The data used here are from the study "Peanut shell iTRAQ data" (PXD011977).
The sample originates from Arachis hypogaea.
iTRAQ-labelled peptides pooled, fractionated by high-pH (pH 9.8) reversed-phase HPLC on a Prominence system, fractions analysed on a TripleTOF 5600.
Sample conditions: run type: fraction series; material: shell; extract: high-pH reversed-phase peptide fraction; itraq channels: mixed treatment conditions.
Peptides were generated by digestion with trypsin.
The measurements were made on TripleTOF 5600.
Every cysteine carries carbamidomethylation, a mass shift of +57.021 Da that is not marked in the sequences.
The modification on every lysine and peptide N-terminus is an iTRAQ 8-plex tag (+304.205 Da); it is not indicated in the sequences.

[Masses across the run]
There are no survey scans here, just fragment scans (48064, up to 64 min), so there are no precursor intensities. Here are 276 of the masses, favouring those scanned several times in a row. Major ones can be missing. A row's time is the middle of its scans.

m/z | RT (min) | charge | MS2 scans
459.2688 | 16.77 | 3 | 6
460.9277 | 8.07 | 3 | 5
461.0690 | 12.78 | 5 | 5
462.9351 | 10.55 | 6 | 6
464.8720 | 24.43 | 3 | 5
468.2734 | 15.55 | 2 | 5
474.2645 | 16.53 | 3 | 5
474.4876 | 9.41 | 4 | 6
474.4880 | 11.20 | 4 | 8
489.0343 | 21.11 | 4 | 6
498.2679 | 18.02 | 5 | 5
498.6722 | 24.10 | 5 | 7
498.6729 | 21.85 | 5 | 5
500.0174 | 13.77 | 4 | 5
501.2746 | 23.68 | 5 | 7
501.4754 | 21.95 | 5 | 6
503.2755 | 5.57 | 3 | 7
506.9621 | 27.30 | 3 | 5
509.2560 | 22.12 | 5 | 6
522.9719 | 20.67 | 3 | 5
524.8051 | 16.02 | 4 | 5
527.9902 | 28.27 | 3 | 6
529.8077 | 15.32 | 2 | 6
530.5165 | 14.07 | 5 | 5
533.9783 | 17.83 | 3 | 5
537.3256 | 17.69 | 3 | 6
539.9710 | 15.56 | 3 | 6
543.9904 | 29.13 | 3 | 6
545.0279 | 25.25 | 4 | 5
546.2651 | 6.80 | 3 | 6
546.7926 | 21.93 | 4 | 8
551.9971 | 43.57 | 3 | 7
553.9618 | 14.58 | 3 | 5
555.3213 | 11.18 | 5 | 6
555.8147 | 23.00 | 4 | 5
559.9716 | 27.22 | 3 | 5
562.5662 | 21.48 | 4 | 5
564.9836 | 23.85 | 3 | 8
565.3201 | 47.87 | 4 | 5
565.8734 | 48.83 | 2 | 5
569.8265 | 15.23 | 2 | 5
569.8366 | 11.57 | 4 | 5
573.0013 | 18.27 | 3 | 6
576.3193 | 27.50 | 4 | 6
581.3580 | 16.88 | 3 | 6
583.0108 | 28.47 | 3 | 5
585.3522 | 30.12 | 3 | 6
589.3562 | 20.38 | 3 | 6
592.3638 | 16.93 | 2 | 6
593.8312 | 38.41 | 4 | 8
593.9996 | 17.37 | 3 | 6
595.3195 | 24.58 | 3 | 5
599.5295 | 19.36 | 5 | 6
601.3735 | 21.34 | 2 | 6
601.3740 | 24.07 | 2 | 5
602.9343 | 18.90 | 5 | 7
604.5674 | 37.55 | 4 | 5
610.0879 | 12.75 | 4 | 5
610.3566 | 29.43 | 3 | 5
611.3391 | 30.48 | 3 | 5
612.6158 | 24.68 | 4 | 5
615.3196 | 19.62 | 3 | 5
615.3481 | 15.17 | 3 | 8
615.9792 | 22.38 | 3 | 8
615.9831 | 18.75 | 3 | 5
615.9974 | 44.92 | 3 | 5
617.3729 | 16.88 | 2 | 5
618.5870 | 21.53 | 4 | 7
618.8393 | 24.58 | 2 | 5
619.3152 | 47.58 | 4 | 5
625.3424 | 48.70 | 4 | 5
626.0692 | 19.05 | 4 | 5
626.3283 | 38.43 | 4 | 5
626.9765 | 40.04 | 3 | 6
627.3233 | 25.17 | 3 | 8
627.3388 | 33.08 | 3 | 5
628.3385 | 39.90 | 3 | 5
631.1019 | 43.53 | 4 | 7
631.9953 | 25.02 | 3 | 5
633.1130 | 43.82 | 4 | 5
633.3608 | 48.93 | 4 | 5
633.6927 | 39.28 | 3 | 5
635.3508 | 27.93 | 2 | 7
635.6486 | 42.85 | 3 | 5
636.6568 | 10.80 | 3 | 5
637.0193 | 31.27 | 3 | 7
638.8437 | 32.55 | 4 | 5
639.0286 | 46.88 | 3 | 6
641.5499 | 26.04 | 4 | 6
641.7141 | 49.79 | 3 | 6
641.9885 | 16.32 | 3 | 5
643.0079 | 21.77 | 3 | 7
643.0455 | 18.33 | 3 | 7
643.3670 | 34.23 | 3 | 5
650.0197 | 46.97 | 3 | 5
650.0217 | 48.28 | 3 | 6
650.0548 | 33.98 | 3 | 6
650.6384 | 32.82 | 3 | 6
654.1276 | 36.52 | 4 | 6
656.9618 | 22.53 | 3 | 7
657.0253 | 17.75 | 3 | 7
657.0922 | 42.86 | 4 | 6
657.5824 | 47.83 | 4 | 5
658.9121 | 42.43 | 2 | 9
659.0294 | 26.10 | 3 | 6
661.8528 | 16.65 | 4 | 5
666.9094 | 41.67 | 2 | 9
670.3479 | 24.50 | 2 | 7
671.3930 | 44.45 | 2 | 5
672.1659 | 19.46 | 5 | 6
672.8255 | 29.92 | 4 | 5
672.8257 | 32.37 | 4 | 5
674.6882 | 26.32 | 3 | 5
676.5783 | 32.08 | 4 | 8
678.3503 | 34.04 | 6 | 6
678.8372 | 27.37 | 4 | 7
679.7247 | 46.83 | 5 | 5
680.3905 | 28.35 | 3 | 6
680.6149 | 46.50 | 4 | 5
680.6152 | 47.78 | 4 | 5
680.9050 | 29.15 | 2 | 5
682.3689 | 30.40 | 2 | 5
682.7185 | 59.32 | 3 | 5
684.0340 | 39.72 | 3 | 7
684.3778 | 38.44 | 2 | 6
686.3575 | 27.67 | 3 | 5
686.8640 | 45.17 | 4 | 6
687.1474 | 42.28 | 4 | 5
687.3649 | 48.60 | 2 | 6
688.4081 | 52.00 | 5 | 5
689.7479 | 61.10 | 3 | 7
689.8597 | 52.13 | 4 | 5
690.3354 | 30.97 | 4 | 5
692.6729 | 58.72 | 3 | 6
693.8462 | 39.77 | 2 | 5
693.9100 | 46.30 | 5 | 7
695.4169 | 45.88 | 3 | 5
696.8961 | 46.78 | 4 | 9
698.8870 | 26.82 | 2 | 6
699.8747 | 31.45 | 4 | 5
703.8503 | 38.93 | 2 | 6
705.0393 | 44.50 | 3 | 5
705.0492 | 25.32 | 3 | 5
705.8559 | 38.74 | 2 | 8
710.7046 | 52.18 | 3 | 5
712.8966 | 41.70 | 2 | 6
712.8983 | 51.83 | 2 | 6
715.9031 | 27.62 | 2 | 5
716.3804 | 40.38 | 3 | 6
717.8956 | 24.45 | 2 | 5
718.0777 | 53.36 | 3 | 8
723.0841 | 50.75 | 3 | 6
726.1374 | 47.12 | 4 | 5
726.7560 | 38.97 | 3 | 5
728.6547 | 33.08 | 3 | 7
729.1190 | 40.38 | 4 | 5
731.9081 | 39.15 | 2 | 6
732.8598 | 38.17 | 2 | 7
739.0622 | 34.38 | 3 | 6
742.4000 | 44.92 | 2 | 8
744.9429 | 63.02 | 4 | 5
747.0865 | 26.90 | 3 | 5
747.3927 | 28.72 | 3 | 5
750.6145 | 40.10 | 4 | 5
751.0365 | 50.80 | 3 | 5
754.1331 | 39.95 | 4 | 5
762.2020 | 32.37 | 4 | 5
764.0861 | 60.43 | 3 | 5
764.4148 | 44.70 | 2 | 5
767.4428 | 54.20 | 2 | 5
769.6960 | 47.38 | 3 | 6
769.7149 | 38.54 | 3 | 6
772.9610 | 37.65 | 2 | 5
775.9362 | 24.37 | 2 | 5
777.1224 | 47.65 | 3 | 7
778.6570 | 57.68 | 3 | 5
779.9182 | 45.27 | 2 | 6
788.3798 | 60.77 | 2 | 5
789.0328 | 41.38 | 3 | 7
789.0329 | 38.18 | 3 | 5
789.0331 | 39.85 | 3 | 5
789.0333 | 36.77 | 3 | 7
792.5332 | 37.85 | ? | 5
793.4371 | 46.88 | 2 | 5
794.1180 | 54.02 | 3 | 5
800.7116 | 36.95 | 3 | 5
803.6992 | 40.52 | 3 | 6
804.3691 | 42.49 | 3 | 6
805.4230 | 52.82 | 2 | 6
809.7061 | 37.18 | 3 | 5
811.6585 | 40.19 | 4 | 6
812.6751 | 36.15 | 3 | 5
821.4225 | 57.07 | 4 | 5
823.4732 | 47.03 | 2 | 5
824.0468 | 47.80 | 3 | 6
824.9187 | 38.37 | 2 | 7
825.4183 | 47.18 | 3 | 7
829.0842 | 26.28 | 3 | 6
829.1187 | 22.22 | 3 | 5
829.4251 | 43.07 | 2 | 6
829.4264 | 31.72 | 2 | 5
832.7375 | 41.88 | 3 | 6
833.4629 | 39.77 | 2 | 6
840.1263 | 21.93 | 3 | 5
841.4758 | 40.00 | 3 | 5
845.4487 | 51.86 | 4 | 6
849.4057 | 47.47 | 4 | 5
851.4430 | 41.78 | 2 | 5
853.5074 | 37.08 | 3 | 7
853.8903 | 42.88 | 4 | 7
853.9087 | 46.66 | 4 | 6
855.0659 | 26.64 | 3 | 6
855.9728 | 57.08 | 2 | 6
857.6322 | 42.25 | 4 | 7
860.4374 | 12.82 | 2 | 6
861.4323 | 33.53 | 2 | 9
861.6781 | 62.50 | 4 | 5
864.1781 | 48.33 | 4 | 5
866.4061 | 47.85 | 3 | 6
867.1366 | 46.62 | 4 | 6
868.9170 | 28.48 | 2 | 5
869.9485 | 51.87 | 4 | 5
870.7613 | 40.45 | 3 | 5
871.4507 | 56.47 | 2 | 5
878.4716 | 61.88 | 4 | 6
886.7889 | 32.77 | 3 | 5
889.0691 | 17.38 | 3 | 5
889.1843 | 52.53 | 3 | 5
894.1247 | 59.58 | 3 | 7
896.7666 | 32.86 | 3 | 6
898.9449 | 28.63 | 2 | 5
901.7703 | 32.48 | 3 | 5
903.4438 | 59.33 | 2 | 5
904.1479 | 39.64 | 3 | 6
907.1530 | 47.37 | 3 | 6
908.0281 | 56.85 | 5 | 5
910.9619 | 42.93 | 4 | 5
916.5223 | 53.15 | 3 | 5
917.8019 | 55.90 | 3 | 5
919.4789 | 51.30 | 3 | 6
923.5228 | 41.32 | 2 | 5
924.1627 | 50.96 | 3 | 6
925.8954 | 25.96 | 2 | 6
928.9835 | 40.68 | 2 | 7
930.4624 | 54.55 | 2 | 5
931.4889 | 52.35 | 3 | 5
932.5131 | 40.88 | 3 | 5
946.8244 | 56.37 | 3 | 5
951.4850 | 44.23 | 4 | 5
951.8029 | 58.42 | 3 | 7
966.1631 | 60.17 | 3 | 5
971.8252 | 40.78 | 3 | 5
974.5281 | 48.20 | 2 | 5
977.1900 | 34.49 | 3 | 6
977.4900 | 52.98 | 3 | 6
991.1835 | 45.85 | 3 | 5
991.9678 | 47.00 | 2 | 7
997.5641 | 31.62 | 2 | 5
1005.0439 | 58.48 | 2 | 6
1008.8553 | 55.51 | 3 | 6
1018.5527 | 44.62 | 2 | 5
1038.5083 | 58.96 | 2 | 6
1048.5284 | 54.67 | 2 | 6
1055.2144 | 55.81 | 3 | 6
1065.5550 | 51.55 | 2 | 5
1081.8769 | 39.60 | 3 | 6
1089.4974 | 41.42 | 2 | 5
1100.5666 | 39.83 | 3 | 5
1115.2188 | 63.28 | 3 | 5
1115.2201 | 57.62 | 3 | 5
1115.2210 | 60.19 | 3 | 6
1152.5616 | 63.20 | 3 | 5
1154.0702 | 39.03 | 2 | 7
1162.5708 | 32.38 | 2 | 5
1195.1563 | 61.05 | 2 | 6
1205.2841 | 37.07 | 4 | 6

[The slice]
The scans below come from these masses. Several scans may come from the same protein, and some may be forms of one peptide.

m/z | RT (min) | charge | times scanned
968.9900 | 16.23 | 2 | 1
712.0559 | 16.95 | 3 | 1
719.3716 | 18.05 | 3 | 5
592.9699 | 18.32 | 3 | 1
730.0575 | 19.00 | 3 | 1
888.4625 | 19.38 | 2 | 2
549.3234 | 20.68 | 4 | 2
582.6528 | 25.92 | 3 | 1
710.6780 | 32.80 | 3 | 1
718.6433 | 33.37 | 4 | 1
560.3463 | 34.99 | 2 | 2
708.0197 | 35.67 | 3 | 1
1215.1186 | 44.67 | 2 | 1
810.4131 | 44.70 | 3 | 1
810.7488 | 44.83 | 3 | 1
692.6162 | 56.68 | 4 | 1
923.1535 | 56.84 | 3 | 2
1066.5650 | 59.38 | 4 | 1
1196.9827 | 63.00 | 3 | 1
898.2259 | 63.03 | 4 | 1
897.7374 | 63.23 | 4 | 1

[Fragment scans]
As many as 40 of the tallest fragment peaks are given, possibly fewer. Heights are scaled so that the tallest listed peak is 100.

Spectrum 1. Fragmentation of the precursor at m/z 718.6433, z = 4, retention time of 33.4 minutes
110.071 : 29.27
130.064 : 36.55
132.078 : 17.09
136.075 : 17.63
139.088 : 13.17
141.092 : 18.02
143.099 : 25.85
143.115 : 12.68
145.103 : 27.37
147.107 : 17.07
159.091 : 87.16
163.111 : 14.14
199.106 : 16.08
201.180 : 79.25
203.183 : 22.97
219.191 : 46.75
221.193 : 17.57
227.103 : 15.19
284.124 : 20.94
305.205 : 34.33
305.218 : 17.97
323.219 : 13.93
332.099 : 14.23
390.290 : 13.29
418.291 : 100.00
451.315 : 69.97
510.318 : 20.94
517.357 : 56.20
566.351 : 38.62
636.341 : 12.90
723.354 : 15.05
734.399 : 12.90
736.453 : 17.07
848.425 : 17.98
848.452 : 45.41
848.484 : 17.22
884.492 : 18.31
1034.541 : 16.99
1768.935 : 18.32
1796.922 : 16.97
Top candidate: LVCGNWAGHLRPMIPEGLDK
Estimated probability: 0.90
Other candidates: none found
Source protein: Glycoside hydrolase family 5 domain-containing protein (Ahy_A02g005385, A0A445E6U9)
Interpreted peaks:
- 110.07: Imm-H
- 159.09: Imm-W
- 199.11: int(PE-CO)
- 227.10: int(PE)
- 284.12: int(PEG)
- 332.10: int(CGN)
- 418.29: b1
- 451.32: y1
- 517.36: b2
- 566.35: y2
- 734.40: b4
- 736.45: y4
- 848.45: b5
- 1034.54: b6
- 1768.94: a13
- 1796.92: b13

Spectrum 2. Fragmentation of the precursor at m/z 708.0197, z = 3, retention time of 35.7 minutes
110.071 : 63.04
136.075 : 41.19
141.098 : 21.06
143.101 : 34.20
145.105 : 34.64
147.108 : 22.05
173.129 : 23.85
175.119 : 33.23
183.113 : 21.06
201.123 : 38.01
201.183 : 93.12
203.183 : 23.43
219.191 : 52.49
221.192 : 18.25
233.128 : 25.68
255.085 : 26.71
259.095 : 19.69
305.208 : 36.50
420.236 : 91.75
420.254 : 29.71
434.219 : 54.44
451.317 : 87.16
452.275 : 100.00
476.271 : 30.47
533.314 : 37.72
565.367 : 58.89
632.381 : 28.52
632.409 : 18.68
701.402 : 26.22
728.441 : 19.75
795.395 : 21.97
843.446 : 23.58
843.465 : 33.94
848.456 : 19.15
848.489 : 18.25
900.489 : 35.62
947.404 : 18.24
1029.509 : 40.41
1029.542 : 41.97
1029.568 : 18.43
Top candidate: DIVSELVDHNFN(deam)CVR
Estimated probability: 0.85
Other candidates: DIVSELVDHN(deam)FNCVR (0.10)
Source protein: Glycoside hydrolase family 5 domain-containing protein (Ahy_A02g005385, A0A445E6U9)
Interpreted peaks (top candidate):
- 110.07: Imm-H
- 175.12: y1
- 305.21: cleaved tag
- 420.24: b1
- 434.22: y3
- 533.31: b2
- 632.38: b3
- 701.40: b4-H2O
- 848.46: b5
- 947.40: y7

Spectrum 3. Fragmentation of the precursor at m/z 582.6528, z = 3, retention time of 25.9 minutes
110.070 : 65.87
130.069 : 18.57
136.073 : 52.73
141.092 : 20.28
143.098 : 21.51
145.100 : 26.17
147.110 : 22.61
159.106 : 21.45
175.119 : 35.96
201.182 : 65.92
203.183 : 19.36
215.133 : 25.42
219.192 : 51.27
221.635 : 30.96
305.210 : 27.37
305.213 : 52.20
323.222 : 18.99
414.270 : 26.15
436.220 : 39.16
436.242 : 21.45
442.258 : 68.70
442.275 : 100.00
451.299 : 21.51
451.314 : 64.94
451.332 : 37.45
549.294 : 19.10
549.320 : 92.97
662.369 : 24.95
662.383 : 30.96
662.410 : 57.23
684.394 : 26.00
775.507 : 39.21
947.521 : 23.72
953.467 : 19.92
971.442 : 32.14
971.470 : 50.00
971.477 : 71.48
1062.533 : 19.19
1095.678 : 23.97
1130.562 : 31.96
Top candidate: HLEDGDIILFNR
Estimated probability: 0.99
Other candidates: none found
Source protein: DNA-directed RNA polymerase subunit (Ahy_B03g068453, A0A445A9R3)
Interpreted peaks:
- 110.07: Imm-H
- 175.12: y1
- 221.64: b1(2+)
- 305.21: cleaved tag
- 414.27: a1
- 442.28: b1
- 549.32: y4
- 662.41: y5
- 684.39: b3
- 947.52: y8
- 953.47: b6-H2O
- 971.47: b6

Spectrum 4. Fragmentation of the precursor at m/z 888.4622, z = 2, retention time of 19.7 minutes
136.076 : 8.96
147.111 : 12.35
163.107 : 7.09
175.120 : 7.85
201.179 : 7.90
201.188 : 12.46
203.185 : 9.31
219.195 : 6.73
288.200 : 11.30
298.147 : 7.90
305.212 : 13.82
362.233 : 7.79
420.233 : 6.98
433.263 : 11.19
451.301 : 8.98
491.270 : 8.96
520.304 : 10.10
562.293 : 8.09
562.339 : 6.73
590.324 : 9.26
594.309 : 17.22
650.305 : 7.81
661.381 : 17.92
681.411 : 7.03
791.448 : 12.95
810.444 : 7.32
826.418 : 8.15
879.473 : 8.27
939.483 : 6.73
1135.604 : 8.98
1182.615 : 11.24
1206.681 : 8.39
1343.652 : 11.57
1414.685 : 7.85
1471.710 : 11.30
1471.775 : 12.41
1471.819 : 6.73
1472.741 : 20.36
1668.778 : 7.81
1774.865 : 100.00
Top candidate: GASASIYLDNAAYR
Estimated probability: 0.45
Other candidates: GASASIYIDNAAYR (0.45)
Source protein: Nucleoside phosphorylase domain-containing protein (Ahy_B10g104911, A0A444X720)
Interpreted peaks (top candidate):
- 136.08: Imm-Y
- 175.12: y1
- 305.21: cleaved tag
- 362.23: b1
- 433.26: b2
- 520.30: b3
- 594.31: y5
- 791.45: b6
- 879.47: p-H2O(2+)
- 1182.62: b9
- 1343.65: y12
- 1414.69: y13

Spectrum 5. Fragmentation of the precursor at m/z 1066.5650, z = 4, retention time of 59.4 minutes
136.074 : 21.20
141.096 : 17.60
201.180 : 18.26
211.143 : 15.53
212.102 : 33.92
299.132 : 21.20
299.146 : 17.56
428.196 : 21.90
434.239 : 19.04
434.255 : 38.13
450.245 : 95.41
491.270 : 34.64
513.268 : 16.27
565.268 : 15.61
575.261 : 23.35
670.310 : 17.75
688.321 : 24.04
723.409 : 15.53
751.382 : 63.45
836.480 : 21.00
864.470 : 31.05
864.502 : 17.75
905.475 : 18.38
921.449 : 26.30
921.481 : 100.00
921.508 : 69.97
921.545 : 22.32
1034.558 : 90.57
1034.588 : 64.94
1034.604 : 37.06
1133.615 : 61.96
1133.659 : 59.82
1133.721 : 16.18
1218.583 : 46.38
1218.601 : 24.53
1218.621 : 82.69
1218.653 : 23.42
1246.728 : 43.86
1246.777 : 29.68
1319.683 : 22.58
Top candidate: EGPYIGLVIPNSFELNPLLQNPAYTPSENIIDFAGR
Estimated probability: 0.90
Other candidates: none found
Source protein: Nucleoside phosphorylase domain-containing protein (Ahy_B10g104911, A0A444X720)
Interpreted peaks:
- 136.07: Imm-Y
- 211.14: int(IP)
- 212.10: int(PN)
- 299.13: int(PNS)
- 434.26: b1
- 450.25: y4
- 491.27: b2
- 565.27: y5
- 751.38: b4
- 836.48: a5
- 864.47: b5
- 905.48: y8
- 921.51: b6
- 1034.59: b7
- 1133.66: b8
- 1218.60: y11
- 1246.73: b9
- 1319.68: y12

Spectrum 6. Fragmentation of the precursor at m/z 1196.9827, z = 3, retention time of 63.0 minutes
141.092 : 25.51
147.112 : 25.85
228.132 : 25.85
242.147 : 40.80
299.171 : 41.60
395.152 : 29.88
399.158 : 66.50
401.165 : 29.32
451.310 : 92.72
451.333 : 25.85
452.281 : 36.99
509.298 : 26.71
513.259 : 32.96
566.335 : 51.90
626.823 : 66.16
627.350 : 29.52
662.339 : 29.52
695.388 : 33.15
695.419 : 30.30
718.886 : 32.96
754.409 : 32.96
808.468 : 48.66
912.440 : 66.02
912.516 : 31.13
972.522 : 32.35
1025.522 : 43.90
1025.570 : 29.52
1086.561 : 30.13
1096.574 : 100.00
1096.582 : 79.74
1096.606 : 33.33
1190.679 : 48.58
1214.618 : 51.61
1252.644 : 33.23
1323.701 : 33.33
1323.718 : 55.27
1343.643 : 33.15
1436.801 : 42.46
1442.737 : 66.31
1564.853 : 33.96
Top candidate: FGGMGTGLAVGALAGAVGGIALVEGADYLEDK picked at isotope +1
Estimated probability: 0.99
Other candidates: none found
Source protein: C2 domain-containing protein (Ahy_A05g021939, A0A445CZ41)
Interpreted peaks:
- 228.13: int(AVG)
- 299.17: int(AVGA)
- 451.31: y1
- 452.28: b1
- 509.30: b2
- 566.34: y2
- 695.39: y3
- 808.47: y4
- 912.44: b7
- 1025.52: b8
- 1086.56: y6
- 1096.57: b9
- 1214.62: y8
- 1252.64: b11
- 1323.70: b12
- 1343.64: y9
- 1436.80: b13
- 1442.74: y10
- 1564.85: b15

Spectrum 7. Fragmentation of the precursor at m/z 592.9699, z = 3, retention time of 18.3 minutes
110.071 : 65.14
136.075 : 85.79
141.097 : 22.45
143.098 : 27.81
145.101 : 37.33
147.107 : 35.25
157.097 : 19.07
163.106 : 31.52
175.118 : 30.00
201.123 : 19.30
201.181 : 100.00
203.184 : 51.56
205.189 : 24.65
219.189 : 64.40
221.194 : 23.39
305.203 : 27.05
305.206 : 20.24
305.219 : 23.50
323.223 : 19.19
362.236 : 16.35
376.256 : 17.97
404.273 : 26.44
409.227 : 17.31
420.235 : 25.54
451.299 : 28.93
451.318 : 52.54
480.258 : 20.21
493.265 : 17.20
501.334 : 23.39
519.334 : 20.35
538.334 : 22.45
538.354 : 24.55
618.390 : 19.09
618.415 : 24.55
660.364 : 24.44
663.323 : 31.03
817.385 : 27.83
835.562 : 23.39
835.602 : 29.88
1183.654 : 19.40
Top candidate: GASASIYIDN(deam)AAYR
Estimated probability: 0.15
Other candidates: GASASIYLDN(deam)AAYR (0.05)
Source protein: Nucleoside phosphorylase domain-containing protein (Ahy_B10g104911, A0A444X720), if the peptide is right
Interpreted peaks (top candidate):
- 136.08: Imm-Y
- 175.12: y1
- 362.24: b1
- 409.23: y3
- 480.26: y4
- 660.36: b5-H2O

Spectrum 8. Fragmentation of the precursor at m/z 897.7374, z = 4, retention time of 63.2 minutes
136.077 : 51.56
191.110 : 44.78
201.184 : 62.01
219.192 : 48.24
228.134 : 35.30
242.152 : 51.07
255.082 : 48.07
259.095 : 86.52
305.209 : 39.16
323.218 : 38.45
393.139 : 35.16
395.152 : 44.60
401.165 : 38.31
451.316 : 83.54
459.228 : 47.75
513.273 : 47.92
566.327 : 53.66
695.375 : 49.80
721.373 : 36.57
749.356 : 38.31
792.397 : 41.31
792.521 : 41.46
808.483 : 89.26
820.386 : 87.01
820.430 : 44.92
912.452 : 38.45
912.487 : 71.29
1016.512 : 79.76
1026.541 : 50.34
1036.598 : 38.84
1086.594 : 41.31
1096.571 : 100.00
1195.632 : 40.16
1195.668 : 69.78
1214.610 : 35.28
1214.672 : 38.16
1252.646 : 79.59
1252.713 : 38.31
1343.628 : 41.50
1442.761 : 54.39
Top candidate: FGGMGTGLAVGALAGAVGGIALVEGADYLEDK
Estimated probability: 0.90
Other candidates: none found
Source protein: C2 domain-containing protein (Ahy_A05g021939, A0A445CZ41)
Interpreted peaks:
- 136.08: Imm-Y
- 228.13: int(AVG)
- 305.21: cleaved tag
- 451.32: y1
- 566.33: b3
- 695.38: y3
- 808.48: y4
- 912.45: b7
- 1096.57: b9
- 1195.63: b10
- 1214.61: y8
- 1252.65: b11

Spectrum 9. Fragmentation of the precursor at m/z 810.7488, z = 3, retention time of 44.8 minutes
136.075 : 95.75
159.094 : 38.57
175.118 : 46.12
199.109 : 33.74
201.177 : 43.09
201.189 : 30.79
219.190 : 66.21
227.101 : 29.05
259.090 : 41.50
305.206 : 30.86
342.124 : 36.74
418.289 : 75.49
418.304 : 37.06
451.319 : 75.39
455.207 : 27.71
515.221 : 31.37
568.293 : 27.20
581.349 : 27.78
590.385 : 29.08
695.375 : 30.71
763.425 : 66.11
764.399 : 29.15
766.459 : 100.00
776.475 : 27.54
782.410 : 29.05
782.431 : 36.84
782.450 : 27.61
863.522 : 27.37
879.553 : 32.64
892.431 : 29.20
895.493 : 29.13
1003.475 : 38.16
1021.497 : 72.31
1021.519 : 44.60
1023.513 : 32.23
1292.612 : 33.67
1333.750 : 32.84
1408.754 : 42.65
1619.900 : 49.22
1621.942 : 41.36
Top candidate: LYNSLNEGNVEEAEQFLR picked at isotope +1
Estimated probability: 0.30
Other candidates: LYNSLNEGN(deam)VEEAEQFLR (0.10)
Source protein: 3-hydroxyisobutyryl-CoA hydrolase (Ahy_A06g030564, A0A445CWR9), if the peptide is right
Interpreted peaks (top candidate):
- 136.08: Imm-Y
- 175.12: y1
- 418.30: b1
- 581.35: b2
- 782.43: b4
- 1003.48: y8-H2O
- 1021.50: y8
- 1408.75: b10

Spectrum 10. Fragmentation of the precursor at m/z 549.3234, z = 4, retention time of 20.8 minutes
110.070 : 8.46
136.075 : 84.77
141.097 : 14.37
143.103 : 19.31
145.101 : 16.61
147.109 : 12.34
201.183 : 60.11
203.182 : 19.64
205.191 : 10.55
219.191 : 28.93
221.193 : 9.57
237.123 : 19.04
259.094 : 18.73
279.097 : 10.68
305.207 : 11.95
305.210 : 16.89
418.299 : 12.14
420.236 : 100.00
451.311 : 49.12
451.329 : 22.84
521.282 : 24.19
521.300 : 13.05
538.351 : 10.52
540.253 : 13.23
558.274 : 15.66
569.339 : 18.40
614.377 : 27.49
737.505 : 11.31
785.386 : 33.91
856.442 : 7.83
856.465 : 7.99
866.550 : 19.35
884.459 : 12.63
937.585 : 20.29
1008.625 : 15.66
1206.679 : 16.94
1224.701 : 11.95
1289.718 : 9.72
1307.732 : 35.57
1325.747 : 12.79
Top candidate: KEAAESTLAAYK
Estimated probability: 0.99
Other candidates: none found
Source protein: 14-3-3 domain-containing protein (Ahy_A07g033487, A0A445C9D4)
Interpreted peaks:
- 136.08: Imm-Y
- 305.21: cleaved tag
- 451.31: y1
- 569.34: b5(2+)
- 614.38: y2
- 737.51: b1
- 866.55: b2
- 937.59: b3
- 1008.63: b4
- 1206.68: b6-H2O
- 1224.70: b6
- 1307.73: b7-H2O
- 1325.75: b7

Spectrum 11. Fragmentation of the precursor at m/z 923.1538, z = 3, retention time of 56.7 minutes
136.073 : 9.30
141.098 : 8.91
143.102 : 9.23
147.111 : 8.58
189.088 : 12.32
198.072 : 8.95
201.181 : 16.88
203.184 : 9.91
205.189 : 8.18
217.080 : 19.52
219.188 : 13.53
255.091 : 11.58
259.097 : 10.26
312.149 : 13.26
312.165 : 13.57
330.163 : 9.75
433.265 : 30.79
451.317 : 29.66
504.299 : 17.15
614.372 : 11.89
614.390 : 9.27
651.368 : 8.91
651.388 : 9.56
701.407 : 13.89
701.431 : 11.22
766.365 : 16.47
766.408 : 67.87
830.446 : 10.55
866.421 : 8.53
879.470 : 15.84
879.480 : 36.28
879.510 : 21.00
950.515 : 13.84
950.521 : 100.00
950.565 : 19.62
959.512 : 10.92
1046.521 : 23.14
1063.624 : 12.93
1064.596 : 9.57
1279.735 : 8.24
Top candidate: QAFDLAISELDTLSEESYK
Estimated probability: 0.99
Other candidates: none found
Source protein: a variant or close relative of 14-3-3 domain-containing protein (Ahy_A07g033487, A0A445C9D4)
Interpreted peaks:
- 136.07: Imm-Y
- 217.08: int(SE)
- 330.16: int(ISE)
- 433.27: b1
- 451.32: y1
- 504.30: b2
- 614.39: y2
- 651.37: b3
- 701.41: y3
- 766.41: b4
- 830.45: y4
- 879.48: b5
- 950.52: b6
- 959.51: y5
- 1046.52: y6
- 1063.62: b7

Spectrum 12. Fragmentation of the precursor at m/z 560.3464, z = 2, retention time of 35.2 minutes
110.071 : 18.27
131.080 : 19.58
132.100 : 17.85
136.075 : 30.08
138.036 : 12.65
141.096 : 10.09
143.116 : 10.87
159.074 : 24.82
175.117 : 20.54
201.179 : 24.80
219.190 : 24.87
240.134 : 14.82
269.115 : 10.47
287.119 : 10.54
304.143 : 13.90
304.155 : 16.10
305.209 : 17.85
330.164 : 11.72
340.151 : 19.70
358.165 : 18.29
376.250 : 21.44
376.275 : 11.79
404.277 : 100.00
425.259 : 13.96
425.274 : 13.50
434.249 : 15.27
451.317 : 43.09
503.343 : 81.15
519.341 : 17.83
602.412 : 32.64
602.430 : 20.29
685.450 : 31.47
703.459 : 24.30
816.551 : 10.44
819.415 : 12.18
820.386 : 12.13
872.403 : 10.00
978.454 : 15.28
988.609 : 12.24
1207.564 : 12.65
Top candidate: VVVTLN(deam)GI
Estimated probability: 0.90
Other candidates: none found
Source protein: Secondary thiamine-phosphate synthase enzyme (Ahy_A04g020494, A0A445DHT8)
Interpreted peaks:
- 132.10: y1
- 287.12: y3-NH3
- 304.16: y3
- 305.21: cleaved tag
- 330.16: int(TLN(deam))
- 376.28: a1
- 404.28: b1
- 503.34: b2
- 602.41: b3
- 685.45: b4-H2O
- 703.46: b4
- 816.55: b5
- 988.61: b7

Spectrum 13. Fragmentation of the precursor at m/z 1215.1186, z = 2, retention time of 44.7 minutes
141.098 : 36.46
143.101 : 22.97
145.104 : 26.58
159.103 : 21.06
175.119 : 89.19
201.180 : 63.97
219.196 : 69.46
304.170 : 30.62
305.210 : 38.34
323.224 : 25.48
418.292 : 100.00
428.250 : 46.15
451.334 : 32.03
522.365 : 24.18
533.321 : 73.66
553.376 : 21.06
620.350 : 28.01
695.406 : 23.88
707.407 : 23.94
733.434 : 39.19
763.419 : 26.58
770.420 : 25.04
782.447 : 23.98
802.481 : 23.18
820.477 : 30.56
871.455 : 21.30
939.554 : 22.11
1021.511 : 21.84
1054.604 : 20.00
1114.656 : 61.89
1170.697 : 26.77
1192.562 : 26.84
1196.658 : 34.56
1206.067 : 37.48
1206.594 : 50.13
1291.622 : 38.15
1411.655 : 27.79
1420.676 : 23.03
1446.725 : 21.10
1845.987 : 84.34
Top candidate: LYNSLNEGNVEEAEQFLR
Estimated probability: 0.90
Other candidates: none found
Source protein: 3-hydroxyisobutyryl-CoA hydrolase (Ahy_A06g030564, A0A445CWR9)
Interpreted peaks:
- 175.12: y1
- 418.29: b1
- 553.38: a2
- 695.41: b3
- 763.42: y6
- 782.45: b4
- 1021.51: y8
- 1206.59: p-NH3(2+)
- 1291.62: y11
- 1420.68: y12

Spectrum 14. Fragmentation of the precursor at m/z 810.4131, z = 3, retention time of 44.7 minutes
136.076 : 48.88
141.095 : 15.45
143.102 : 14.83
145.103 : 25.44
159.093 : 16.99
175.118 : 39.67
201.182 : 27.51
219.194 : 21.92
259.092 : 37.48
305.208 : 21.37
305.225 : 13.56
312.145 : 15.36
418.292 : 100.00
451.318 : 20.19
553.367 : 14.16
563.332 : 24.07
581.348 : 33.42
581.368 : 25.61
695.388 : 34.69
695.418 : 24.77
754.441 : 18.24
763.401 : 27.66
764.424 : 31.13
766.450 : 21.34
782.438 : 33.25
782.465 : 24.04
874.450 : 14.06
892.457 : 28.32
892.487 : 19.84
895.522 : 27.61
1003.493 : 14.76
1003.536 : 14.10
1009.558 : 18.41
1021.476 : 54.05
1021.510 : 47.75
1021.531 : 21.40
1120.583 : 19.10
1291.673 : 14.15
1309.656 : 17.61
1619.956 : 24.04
The same neutral mass as scan 13, at another charge and at about the same time. Shared peaks include scan 13's b1, b4, y1, y6 and y8.
Top candidate: LYNSLNEGNVEEAEQFLR
Estimated probability: 0.99
Other candidates: none found
Source protein: 3-hydroxyisobutyryl-CoA hydrolase (Ahy_A06g030564, A0A445CWR9)
Interpreted peaks:
- 136.08: Imm-Y
- 175.12: y1
- 259.09: int(EE)
- 418.29: b1
- 553.37: a2
- 563.33: y4
- 581.37: b2
- 754.44: a4
- 763.40: y6
- 764.42: b4-H2O
- 782.44: b4
- 874.45: y7-H2O
- 892.46: y7
- 895.52: b5
- 1003.49: y8-H2O
- 1009.56: b6
- 1021.51: y8
- 1120.58: y9
- 1291.67: b9-H2O
- 1309.66: b9

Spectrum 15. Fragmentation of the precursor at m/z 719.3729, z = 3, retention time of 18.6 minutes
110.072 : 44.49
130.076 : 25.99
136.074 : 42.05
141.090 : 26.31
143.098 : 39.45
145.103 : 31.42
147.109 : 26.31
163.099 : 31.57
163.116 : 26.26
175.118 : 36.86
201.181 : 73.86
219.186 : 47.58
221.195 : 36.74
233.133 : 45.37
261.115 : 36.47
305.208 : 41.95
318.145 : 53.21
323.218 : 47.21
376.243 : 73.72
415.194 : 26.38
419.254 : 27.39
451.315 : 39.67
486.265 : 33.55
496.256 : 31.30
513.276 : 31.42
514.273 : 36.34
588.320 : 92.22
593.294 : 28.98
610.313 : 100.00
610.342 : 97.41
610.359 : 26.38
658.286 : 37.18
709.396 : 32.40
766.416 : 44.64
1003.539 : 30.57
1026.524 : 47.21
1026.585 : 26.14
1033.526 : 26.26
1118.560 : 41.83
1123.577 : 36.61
Top candidate: APDPYNAPPYGVPPPGSR
Estimated probability: 0.99
Other candidates: none found
Source protein: C2 domain-containing protein (Ahy_A05g021939, A0A445CZ41)
Interpreted peaks:
- 136.07: Imm-Y
- 175.12: y1
- 318.15: int(PYG)
- 376.24: b1
- 415.19: int(PPYG)
- 496.26: y5-NH3
- 513.28: y5
- 588.32: b3
- 593.29: y6-NH3
- 610.34: y6
- 709.40: y7
- 766.42: y8
- 1026.52: y10
- 1033.53: b7
- 1123.58: y11

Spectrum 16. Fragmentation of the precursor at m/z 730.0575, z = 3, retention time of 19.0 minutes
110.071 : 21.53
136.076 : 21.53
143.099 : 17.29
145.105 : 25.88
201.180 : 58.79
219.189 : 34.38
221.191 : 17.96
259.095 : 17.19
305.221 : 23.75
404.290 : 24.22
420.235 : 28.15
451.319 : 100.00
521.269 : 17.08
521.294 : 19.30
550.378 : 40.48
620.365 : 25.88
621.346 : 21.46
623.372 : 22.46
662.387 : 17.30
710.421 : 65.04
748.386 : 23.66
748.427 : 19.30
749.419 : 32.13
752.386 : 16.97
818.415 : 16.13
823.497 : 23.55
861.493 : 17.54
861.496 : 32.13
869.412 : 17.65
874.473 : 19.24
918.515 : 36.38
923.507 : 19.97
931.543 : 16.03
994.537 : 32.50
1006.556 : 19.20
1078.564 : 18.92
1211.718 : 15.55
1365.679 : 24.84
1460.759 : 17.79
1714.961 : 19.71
Top candidate: N(deam)TVQLGCSQAICVK picked at isotope +1
Estimated probability: 0.60
Other candidates: N(deam)TVQLGCSQ(deam)AICVK (0.30)
Source protein: SCP domain-containing protein (Ahy_Scaffold1g106852, A0A444WSQ4)
Interpreted peaks (top candidate):
- 420.24: b1
- 451.32: y1
- 521.29: b2
- 550.38: y2
- 620.37: b3
- 710.42: y3
- 748.43: b4
- 823.50: y4
- 861.50: b5
- 918.52: b6
- 1078.56: b7
- 1460.76: b11-NH3

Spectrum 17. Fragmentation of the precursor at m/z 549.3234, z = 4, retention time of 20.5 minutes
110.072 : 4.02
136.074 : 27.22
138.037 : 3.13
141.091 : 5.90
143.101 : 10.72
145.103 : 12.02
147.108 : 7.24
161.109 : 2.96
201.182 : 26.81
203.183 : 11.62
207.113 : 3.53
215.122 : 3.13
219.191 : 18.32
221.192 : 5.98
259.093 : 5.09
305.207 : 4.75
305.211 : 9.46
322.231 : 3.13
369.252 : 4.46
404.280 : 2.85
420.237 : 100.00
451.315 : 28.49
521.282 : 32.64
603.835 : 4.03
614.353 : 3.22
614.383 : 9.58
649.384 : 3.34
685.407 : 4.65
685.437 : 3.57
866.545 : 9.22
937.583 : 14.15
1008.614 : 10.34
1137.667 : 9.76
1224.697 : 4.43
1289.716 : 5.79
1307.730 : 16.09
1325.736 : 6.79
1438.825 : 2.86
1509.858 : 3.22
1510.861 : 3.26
Same precursor as scan 10 and at about the same time. Shared peaks include scan 10's b2, b3, b4, b6, b7, y1 and y2.
Top candidate: KEAAESTLAAYK
Estimated probability: 0.99
Other candidates: none found
Source protein: 14-3-3 domain-containing protein (Ahy_A07g033487, A0A445C9D4)
Interpreted peaks:
- 136.07: Imm-Y
- 305.21: cleaved tag
- 369.25: b1(2+)
- 451.32: y1
- 603.84: b6-H2O(2+)
- 614.38: y2
- 685.41: y3
- 866.55: b2
- 937.58: b3
- 1008.61: b4
- 1137.67: b5
- 1224.70: b6
- 1307.73: b7-H2O
- 1325.74: b7
- 1438.83: b8
- 1509.86: b9
- 1510.86: b9+i

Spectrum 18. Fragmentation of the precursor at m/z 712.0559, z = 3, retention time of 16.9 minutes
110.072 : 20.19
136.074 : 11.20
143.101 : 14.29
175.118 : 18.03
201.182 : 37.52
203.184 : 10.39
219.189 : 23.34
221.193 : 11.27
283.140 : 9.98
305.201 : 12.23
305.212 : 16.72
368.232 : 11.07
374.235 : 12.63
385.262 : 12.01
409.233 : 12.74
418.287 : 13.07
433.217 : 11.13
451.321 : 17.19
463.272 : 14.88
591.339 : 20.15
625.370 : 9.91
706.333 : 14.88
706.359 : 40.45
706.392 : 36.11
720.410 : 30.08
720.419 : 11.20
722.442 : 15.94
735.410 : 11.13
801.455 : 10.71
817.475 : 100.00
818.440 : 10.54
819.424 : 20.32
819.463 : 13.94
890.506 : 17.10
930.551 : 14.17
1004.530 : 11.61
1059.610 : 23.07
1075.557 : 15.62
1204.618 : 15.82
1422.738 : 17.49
Top candidate: SAQDIANAELPPTHPIR
Estimated probability: 0.99
Other candidates: none found
Source protein: 14-3-3 domain-containing protein (Ahy_A07g033487, A0A445C9D4)
Interpreted peaks:
- 110.07: Imm-H
- 175.12: y1
- 305.21: cleaved tag
- 368.23: y3-NH3
- 385.26: y3
- 409.23: y7(2+)
- 433.22: int(PPTH)
- 591.34: b3
- 706.36: b4
- 706.39: p-NH3(3+)
- 720.42: y6
- 801.46: b5-H2O
- 817.48: y7
- 819.46: b5
- 890.51: b6
- 930.55: y8
- 1004.53: b7
- 1059.61: y9
- 1075.56: b8
- 1204.62: b9

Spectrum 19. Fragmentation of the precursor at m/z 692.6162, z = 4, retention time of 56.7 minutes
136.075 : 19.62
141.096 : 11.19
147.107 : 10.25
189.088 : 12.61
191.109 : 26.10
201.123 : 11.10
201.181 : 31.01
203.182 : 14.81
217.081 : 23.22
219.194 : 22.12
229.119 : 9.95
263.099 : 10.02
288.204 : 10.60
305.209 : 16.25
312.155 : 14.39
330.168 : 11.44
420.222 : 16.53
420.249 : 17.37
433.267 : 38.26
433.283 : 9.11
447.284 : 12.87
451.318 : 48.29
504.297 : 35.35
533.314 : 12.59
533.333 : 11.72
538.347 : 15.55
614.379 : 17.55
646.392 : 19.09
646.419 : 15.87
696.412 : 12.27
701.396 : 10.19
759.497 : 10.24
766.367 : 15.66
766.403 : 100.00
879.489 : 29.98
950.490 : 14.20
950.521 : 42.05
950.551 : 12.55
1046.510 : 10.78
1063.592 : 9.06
The same neutral mass as scan 11, in a different charge state and at about the same time. The peaks in common include that scan's b1, b4, b5, b6, y1, y2 and y6.
Top candidate: QAFDLAISELDTLSEESYK
Estimated probability: 0.90
Other candidates: none found
Source protein: a variant or close relative of 14-3-3 domain-containing protein (Ahy_A07g033487, A0A445C9D4)
Interpreted peaks:
- 136.08: Imm-Y
- 305.21: cleaved tag
- 433.27: b1
- 451.32: y1
- 614.38: y2
- 766.40: b4
- 879.49: b5
- 950.52: b6
- 1046.51: y6
- 1063.59: b7

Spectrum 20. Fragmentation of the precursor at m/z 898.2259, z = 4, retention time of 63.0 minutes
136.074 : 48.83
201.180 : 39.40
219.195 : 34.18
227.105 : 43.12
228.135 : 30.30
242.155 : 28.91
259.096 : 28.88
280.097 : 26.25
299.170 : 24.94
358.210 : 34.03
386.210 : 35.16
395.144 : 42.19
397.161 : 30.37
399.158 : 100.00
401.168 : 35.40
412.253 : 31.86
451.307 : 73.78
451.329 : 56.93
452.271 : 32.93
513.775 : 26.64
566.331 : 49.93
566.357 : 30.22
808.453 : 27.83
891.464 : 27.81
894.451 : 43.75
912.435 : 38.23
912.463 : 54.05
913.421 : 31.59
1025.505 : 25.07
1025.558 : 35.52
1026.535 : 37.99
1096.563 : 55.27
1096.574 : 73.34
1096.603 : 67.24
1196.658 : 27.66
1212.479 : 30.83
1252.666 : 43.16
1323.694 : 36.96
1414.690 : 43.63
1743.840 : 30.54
Top candidate: FGGMGTGLAVGALAGAVGGIALVEGADYLEDK picked at isotope +2
Estimated probability: 0.60
Other candidates: none found
Source protein: C2 domain-containing protein (Ahy_A05g021939, A0A445CZ41), if the peptide is right
Interpreted peaks:
- 136.07: Imm-Y
- 228.14: int(AVG)
- 299.17: int(AVGA)
- 566.33: b3
- 894.45: b7-H2O
- 912.46: b7
- 1025.56: b8
- 1096.57: b9
- 1196.66: p(3+)
- 1252.67: b11
- 1323.69: b12

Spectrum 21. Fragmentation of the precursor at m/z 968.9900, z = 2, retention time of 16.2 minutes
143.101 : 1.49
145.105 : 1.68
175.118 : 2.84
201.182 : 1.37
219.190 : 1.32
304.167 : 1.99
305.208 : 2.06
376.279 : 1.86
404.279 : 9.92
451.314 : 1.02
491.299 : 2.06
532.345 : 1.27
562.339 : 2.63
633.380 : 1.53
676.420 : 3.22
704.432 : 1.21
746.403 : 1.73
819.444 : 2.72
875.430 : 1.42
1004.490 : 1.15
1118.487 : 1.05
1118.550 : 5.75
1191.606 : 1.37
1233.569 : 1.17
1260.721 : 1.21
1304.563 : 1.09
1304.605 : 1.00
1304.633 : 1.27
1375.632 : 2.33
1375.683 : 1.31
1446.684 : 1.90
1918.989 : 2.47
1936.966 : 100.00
Top candidate: VSAAADNEELTVEER
Estimated probability: 0.99
Other candidates: none found
Source protein: 14-3-3 domain-containing protein (Ahy_A07g033487, A0A445C9D4)
Interpreted peaks:
- 175.12: y1
- 304.17: y2
- 376.28: a1
- 404.28: b1
- 562.34: b3
- 633.38: b4
- 704.43: b5
- 746.40: y6
- 819.44: b6
- 875.43: y7
- 1004.49: y8
- 1118.55: y9
- 1233.57: y10
- 1304.61: y11
- 1375.63: y12
- 1446.68: y13
- 1936.97: p

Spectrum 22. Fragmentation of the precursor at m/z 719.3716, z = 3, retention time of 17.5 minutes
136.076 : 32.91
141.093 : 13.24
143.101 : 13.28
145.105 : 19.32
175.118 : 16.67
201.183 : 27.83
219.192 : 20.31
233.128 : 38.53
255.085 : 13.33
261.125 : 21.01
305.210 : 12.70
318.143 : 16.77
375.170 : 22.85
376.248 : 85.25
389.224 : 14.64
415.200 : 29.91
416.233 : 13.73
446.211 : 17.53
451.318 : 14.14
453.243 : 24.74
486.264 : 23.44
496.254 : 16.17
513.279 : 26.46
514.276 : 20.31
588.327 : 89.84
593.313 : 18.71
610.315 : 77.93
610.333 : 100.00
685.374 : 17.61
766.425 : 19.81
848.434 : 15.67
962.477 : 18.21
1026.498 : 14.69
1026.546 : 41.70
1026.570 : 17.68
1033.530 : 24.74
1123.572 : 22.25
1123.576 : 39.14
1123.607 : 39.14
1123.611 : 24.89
Same precursor as scan 15. Recurring here: scan 15's b3, b7, y1, y5, y6, y8, y10 and y11.
Top candidate: APDPYNAPPYGVPPPGSR
Estimated probability: 0.99
Other candidates: none found
Source protein: C2 domain-containing protein (Ahy_A05g021939, A0A445CZ41)
Interpreted peaks:
- 136.08: Imm-Y
- 175.12: y1
- 233.13: int(PY-CO)
- 261.13: int(PY)
- 305.21: cleaved tag
- 318.14: int(PYG)
- 376.25: b1
- 416.23: y4
- 496.25: y5-NH3
- 513.28: y5
- 588.33: b3
- 593.31: y6-NH3
- 610.33: y6
- 685.37: b4
- 766.43: y8
- 848.43: b5
- 962.48: b6
- 1026.55: y10
- 1033.53: b7
- 1123.58: y11

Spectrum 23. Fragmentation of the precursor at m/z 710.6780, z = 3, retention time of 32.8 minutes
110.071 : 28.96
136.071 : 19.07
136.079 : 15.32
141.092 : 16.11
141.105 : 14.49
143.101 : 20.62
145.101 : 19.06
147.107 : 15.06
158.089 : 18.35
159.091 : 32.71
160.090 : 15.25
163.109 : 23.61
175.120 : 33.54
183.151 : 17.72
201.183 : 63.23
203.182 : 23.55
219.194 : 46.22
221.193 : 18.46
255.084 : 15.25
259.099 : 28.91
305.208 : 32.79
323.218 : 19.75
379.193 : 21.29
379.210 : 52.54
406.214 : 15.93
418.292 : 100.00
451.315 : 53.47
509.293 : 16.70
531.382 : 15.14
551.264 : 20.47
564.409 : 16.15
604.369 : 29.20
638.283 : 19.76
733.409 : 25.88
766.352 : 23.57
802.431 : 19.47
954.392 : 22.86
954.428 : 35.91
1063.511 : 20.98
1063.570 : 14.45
Top candidate: IWESENIGMQSGDGFR
Estimated probability: 0.99
Other candidates: none found
Source protein: Probable cytosolic iron-sulfur protein assembly protein CIAO1 homolog (Ahy_B06g083268, A0A444YPI3)
Interpreted peaks:
- 158.09: y1-NH3
- 159.09: Imm-W
- 175.12: y1
- 305.21: cleaved tag
- 379.21: y3
- 418.29: b1
- 551.26: y5
- 604.37: b2
- 638.28: y6
- 733.41: b3
- 766.35: y7
- 802.43: b4-H2O
- 954.39: y9
- 1063.51: b6

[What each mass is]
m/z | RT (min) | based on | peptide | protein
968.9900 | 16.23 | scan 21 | VSAAADNEELTVEER | 14-3-3 domain-containing protein (A0A445C9D4)
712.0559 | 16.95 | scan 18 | SAQDIANAELPPTHPIR | 14-3-3 domain-containing protein (A0A445C9D4)
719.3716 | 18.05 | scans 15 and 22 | APDPYNAPPYGVPPPGSR | C2 domain-containing protein (A0A445CZ41)
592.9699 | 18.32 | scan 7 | GASASIYIDN(deam)AAYR (only a guess) | Nucleoside phosphorylase domain-containing protein (A0A444X720), if the peptide is right
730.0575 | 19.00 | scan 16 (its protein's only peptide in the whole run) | N(deam)TVQLGCSQAICVK picked at isotope +1 (uncertain) | SCP domain-containing protein (A0A444WSQ4) (rests on one peptide)
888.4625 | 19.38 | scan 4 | GASASIYLDNAAYR (I or L uncertain) | Nucleoside phosphorylase domain-containing protein (A0A444X720)
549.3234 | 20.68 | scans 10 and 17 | KEAAESTLAAYK | 14-3-3 domain-containing protein (A0A445C9D4)
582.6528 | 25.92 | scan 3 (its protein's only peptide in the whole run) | HLEDGDIILFNR | DNA-directed RNA polymerase subunit (A0A445A9R3) (rests on one peptide)
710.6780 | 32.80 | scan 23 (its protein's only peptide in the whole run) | IWESENIGMQSGDGFR | Probable cytosolic iron-sulfur protein assembly protein CIAO1 homolog (A0A444YPI3) (rests on one peptide)
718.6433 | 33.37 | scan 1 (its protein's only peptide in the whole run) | LVCGNWAGHLRPMIPEGLDK | Glycoside hydrolase family 5 domain-containing protein (A0A445E6U9) (rests on one peptide)
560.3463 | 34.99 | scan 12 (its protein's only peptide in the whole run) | VVVTLN(deam)GI | Secondary thiamine-phosphate synthase enzyme (A0A445DHT8) (rests on one peptide)
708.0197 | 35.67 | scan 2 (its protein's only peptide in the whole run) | DIVSELVDHNFN(deam)CVR (site uncertain) | Glycoside hydrolase family 5 domain-containing protein (A0A445E6U9) (rests on one peptide)
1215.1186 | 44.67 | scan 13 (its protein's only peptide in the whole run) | LYNSLNEGNVEEAEQFLR | 3-hydroxyisobutyryl-CoA hydrolase (A0A445CWR9) (rests on one peptide)
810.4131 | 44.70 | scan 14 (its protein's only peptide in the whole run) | LYNSLNEGNVEEAEQFLR | 3-hydroxyisobutyryl-CoA hydrolase (A0A445CWR9) (rests on one peptide)
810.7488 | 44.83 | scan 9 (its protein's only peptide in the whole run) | LYNSLNEGNVEEAEQFLR picked at isotope +1 (only a guess) | 3-hydroxyisobutyryl-CoA hydrolase (A0A445CWR9), if the peptide is right (rests on one peptide)
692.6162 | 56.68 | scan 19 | QAFDLAISELDTLSEESYK | a variant or close relative of 14-3-3 domain-containing protein (A0A445C9D4)
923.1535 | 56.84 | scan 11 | QAFDLAISELDTLSEESYK | a variant or close relative of 14-3-3 domain-containing protein (A0A445C9D4)
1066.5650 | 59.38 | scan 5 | EGPYIGLVIPNSFELNPLLQNPAYTPSENIIDFAGR | Nucleoside phosphorylase domain-containing protein (A0A444X720)
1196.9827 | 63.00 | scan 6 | FGGMGTGLAVGALAGAVGGIALVEGADYLEDK picked at isotope +1 | C2 domain-containing protein (A0A445CZ41)
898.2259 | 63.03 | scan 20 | FGGMGTGLAVGALAGAVGGIALVEGADYLEDK picked at isotope +2 (uncertain) | C2 domain-containing protein (A0A445CZ41), if the peptide is right
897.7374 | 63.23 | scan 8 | FGGMGTGLAVGALAGAVGGIALVEGADYLEDK | C2 domain-containing protein (A0A445CZ41)

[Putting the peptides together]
- Scans 1 and 2: 2 peptides of Glycoside hydrolase family 5 domain-containing protein (Ahy_A02g005385, A0A445E6U9). These scans cover residues 48-67 and 72-86 of its 542 residues.
- Scans 4 and 5: 2 peptides of Nucleoside phosphorylase domain-containing protein (Ahy_B10g104911, A0A444X720). These scans cover residues 44-79 and 262-275 of its 357 residues. Scan 7 may belong here too.
- Scans 6, 8, 15 and 22: 2 peptides of C2 domain-containing protein (Ahy_A05g021939, A0A445CZ41). These scans cover residues 140-157 and 236-267 of its 292 residues. Scan 20 may belong here too.
- Scans 10, 11, 17, 18, 19 and 21: 4 peptides of 14-3-3 domain-containing protein (Ahy_A07g033487, A0A445C9D4) or of its close relatives.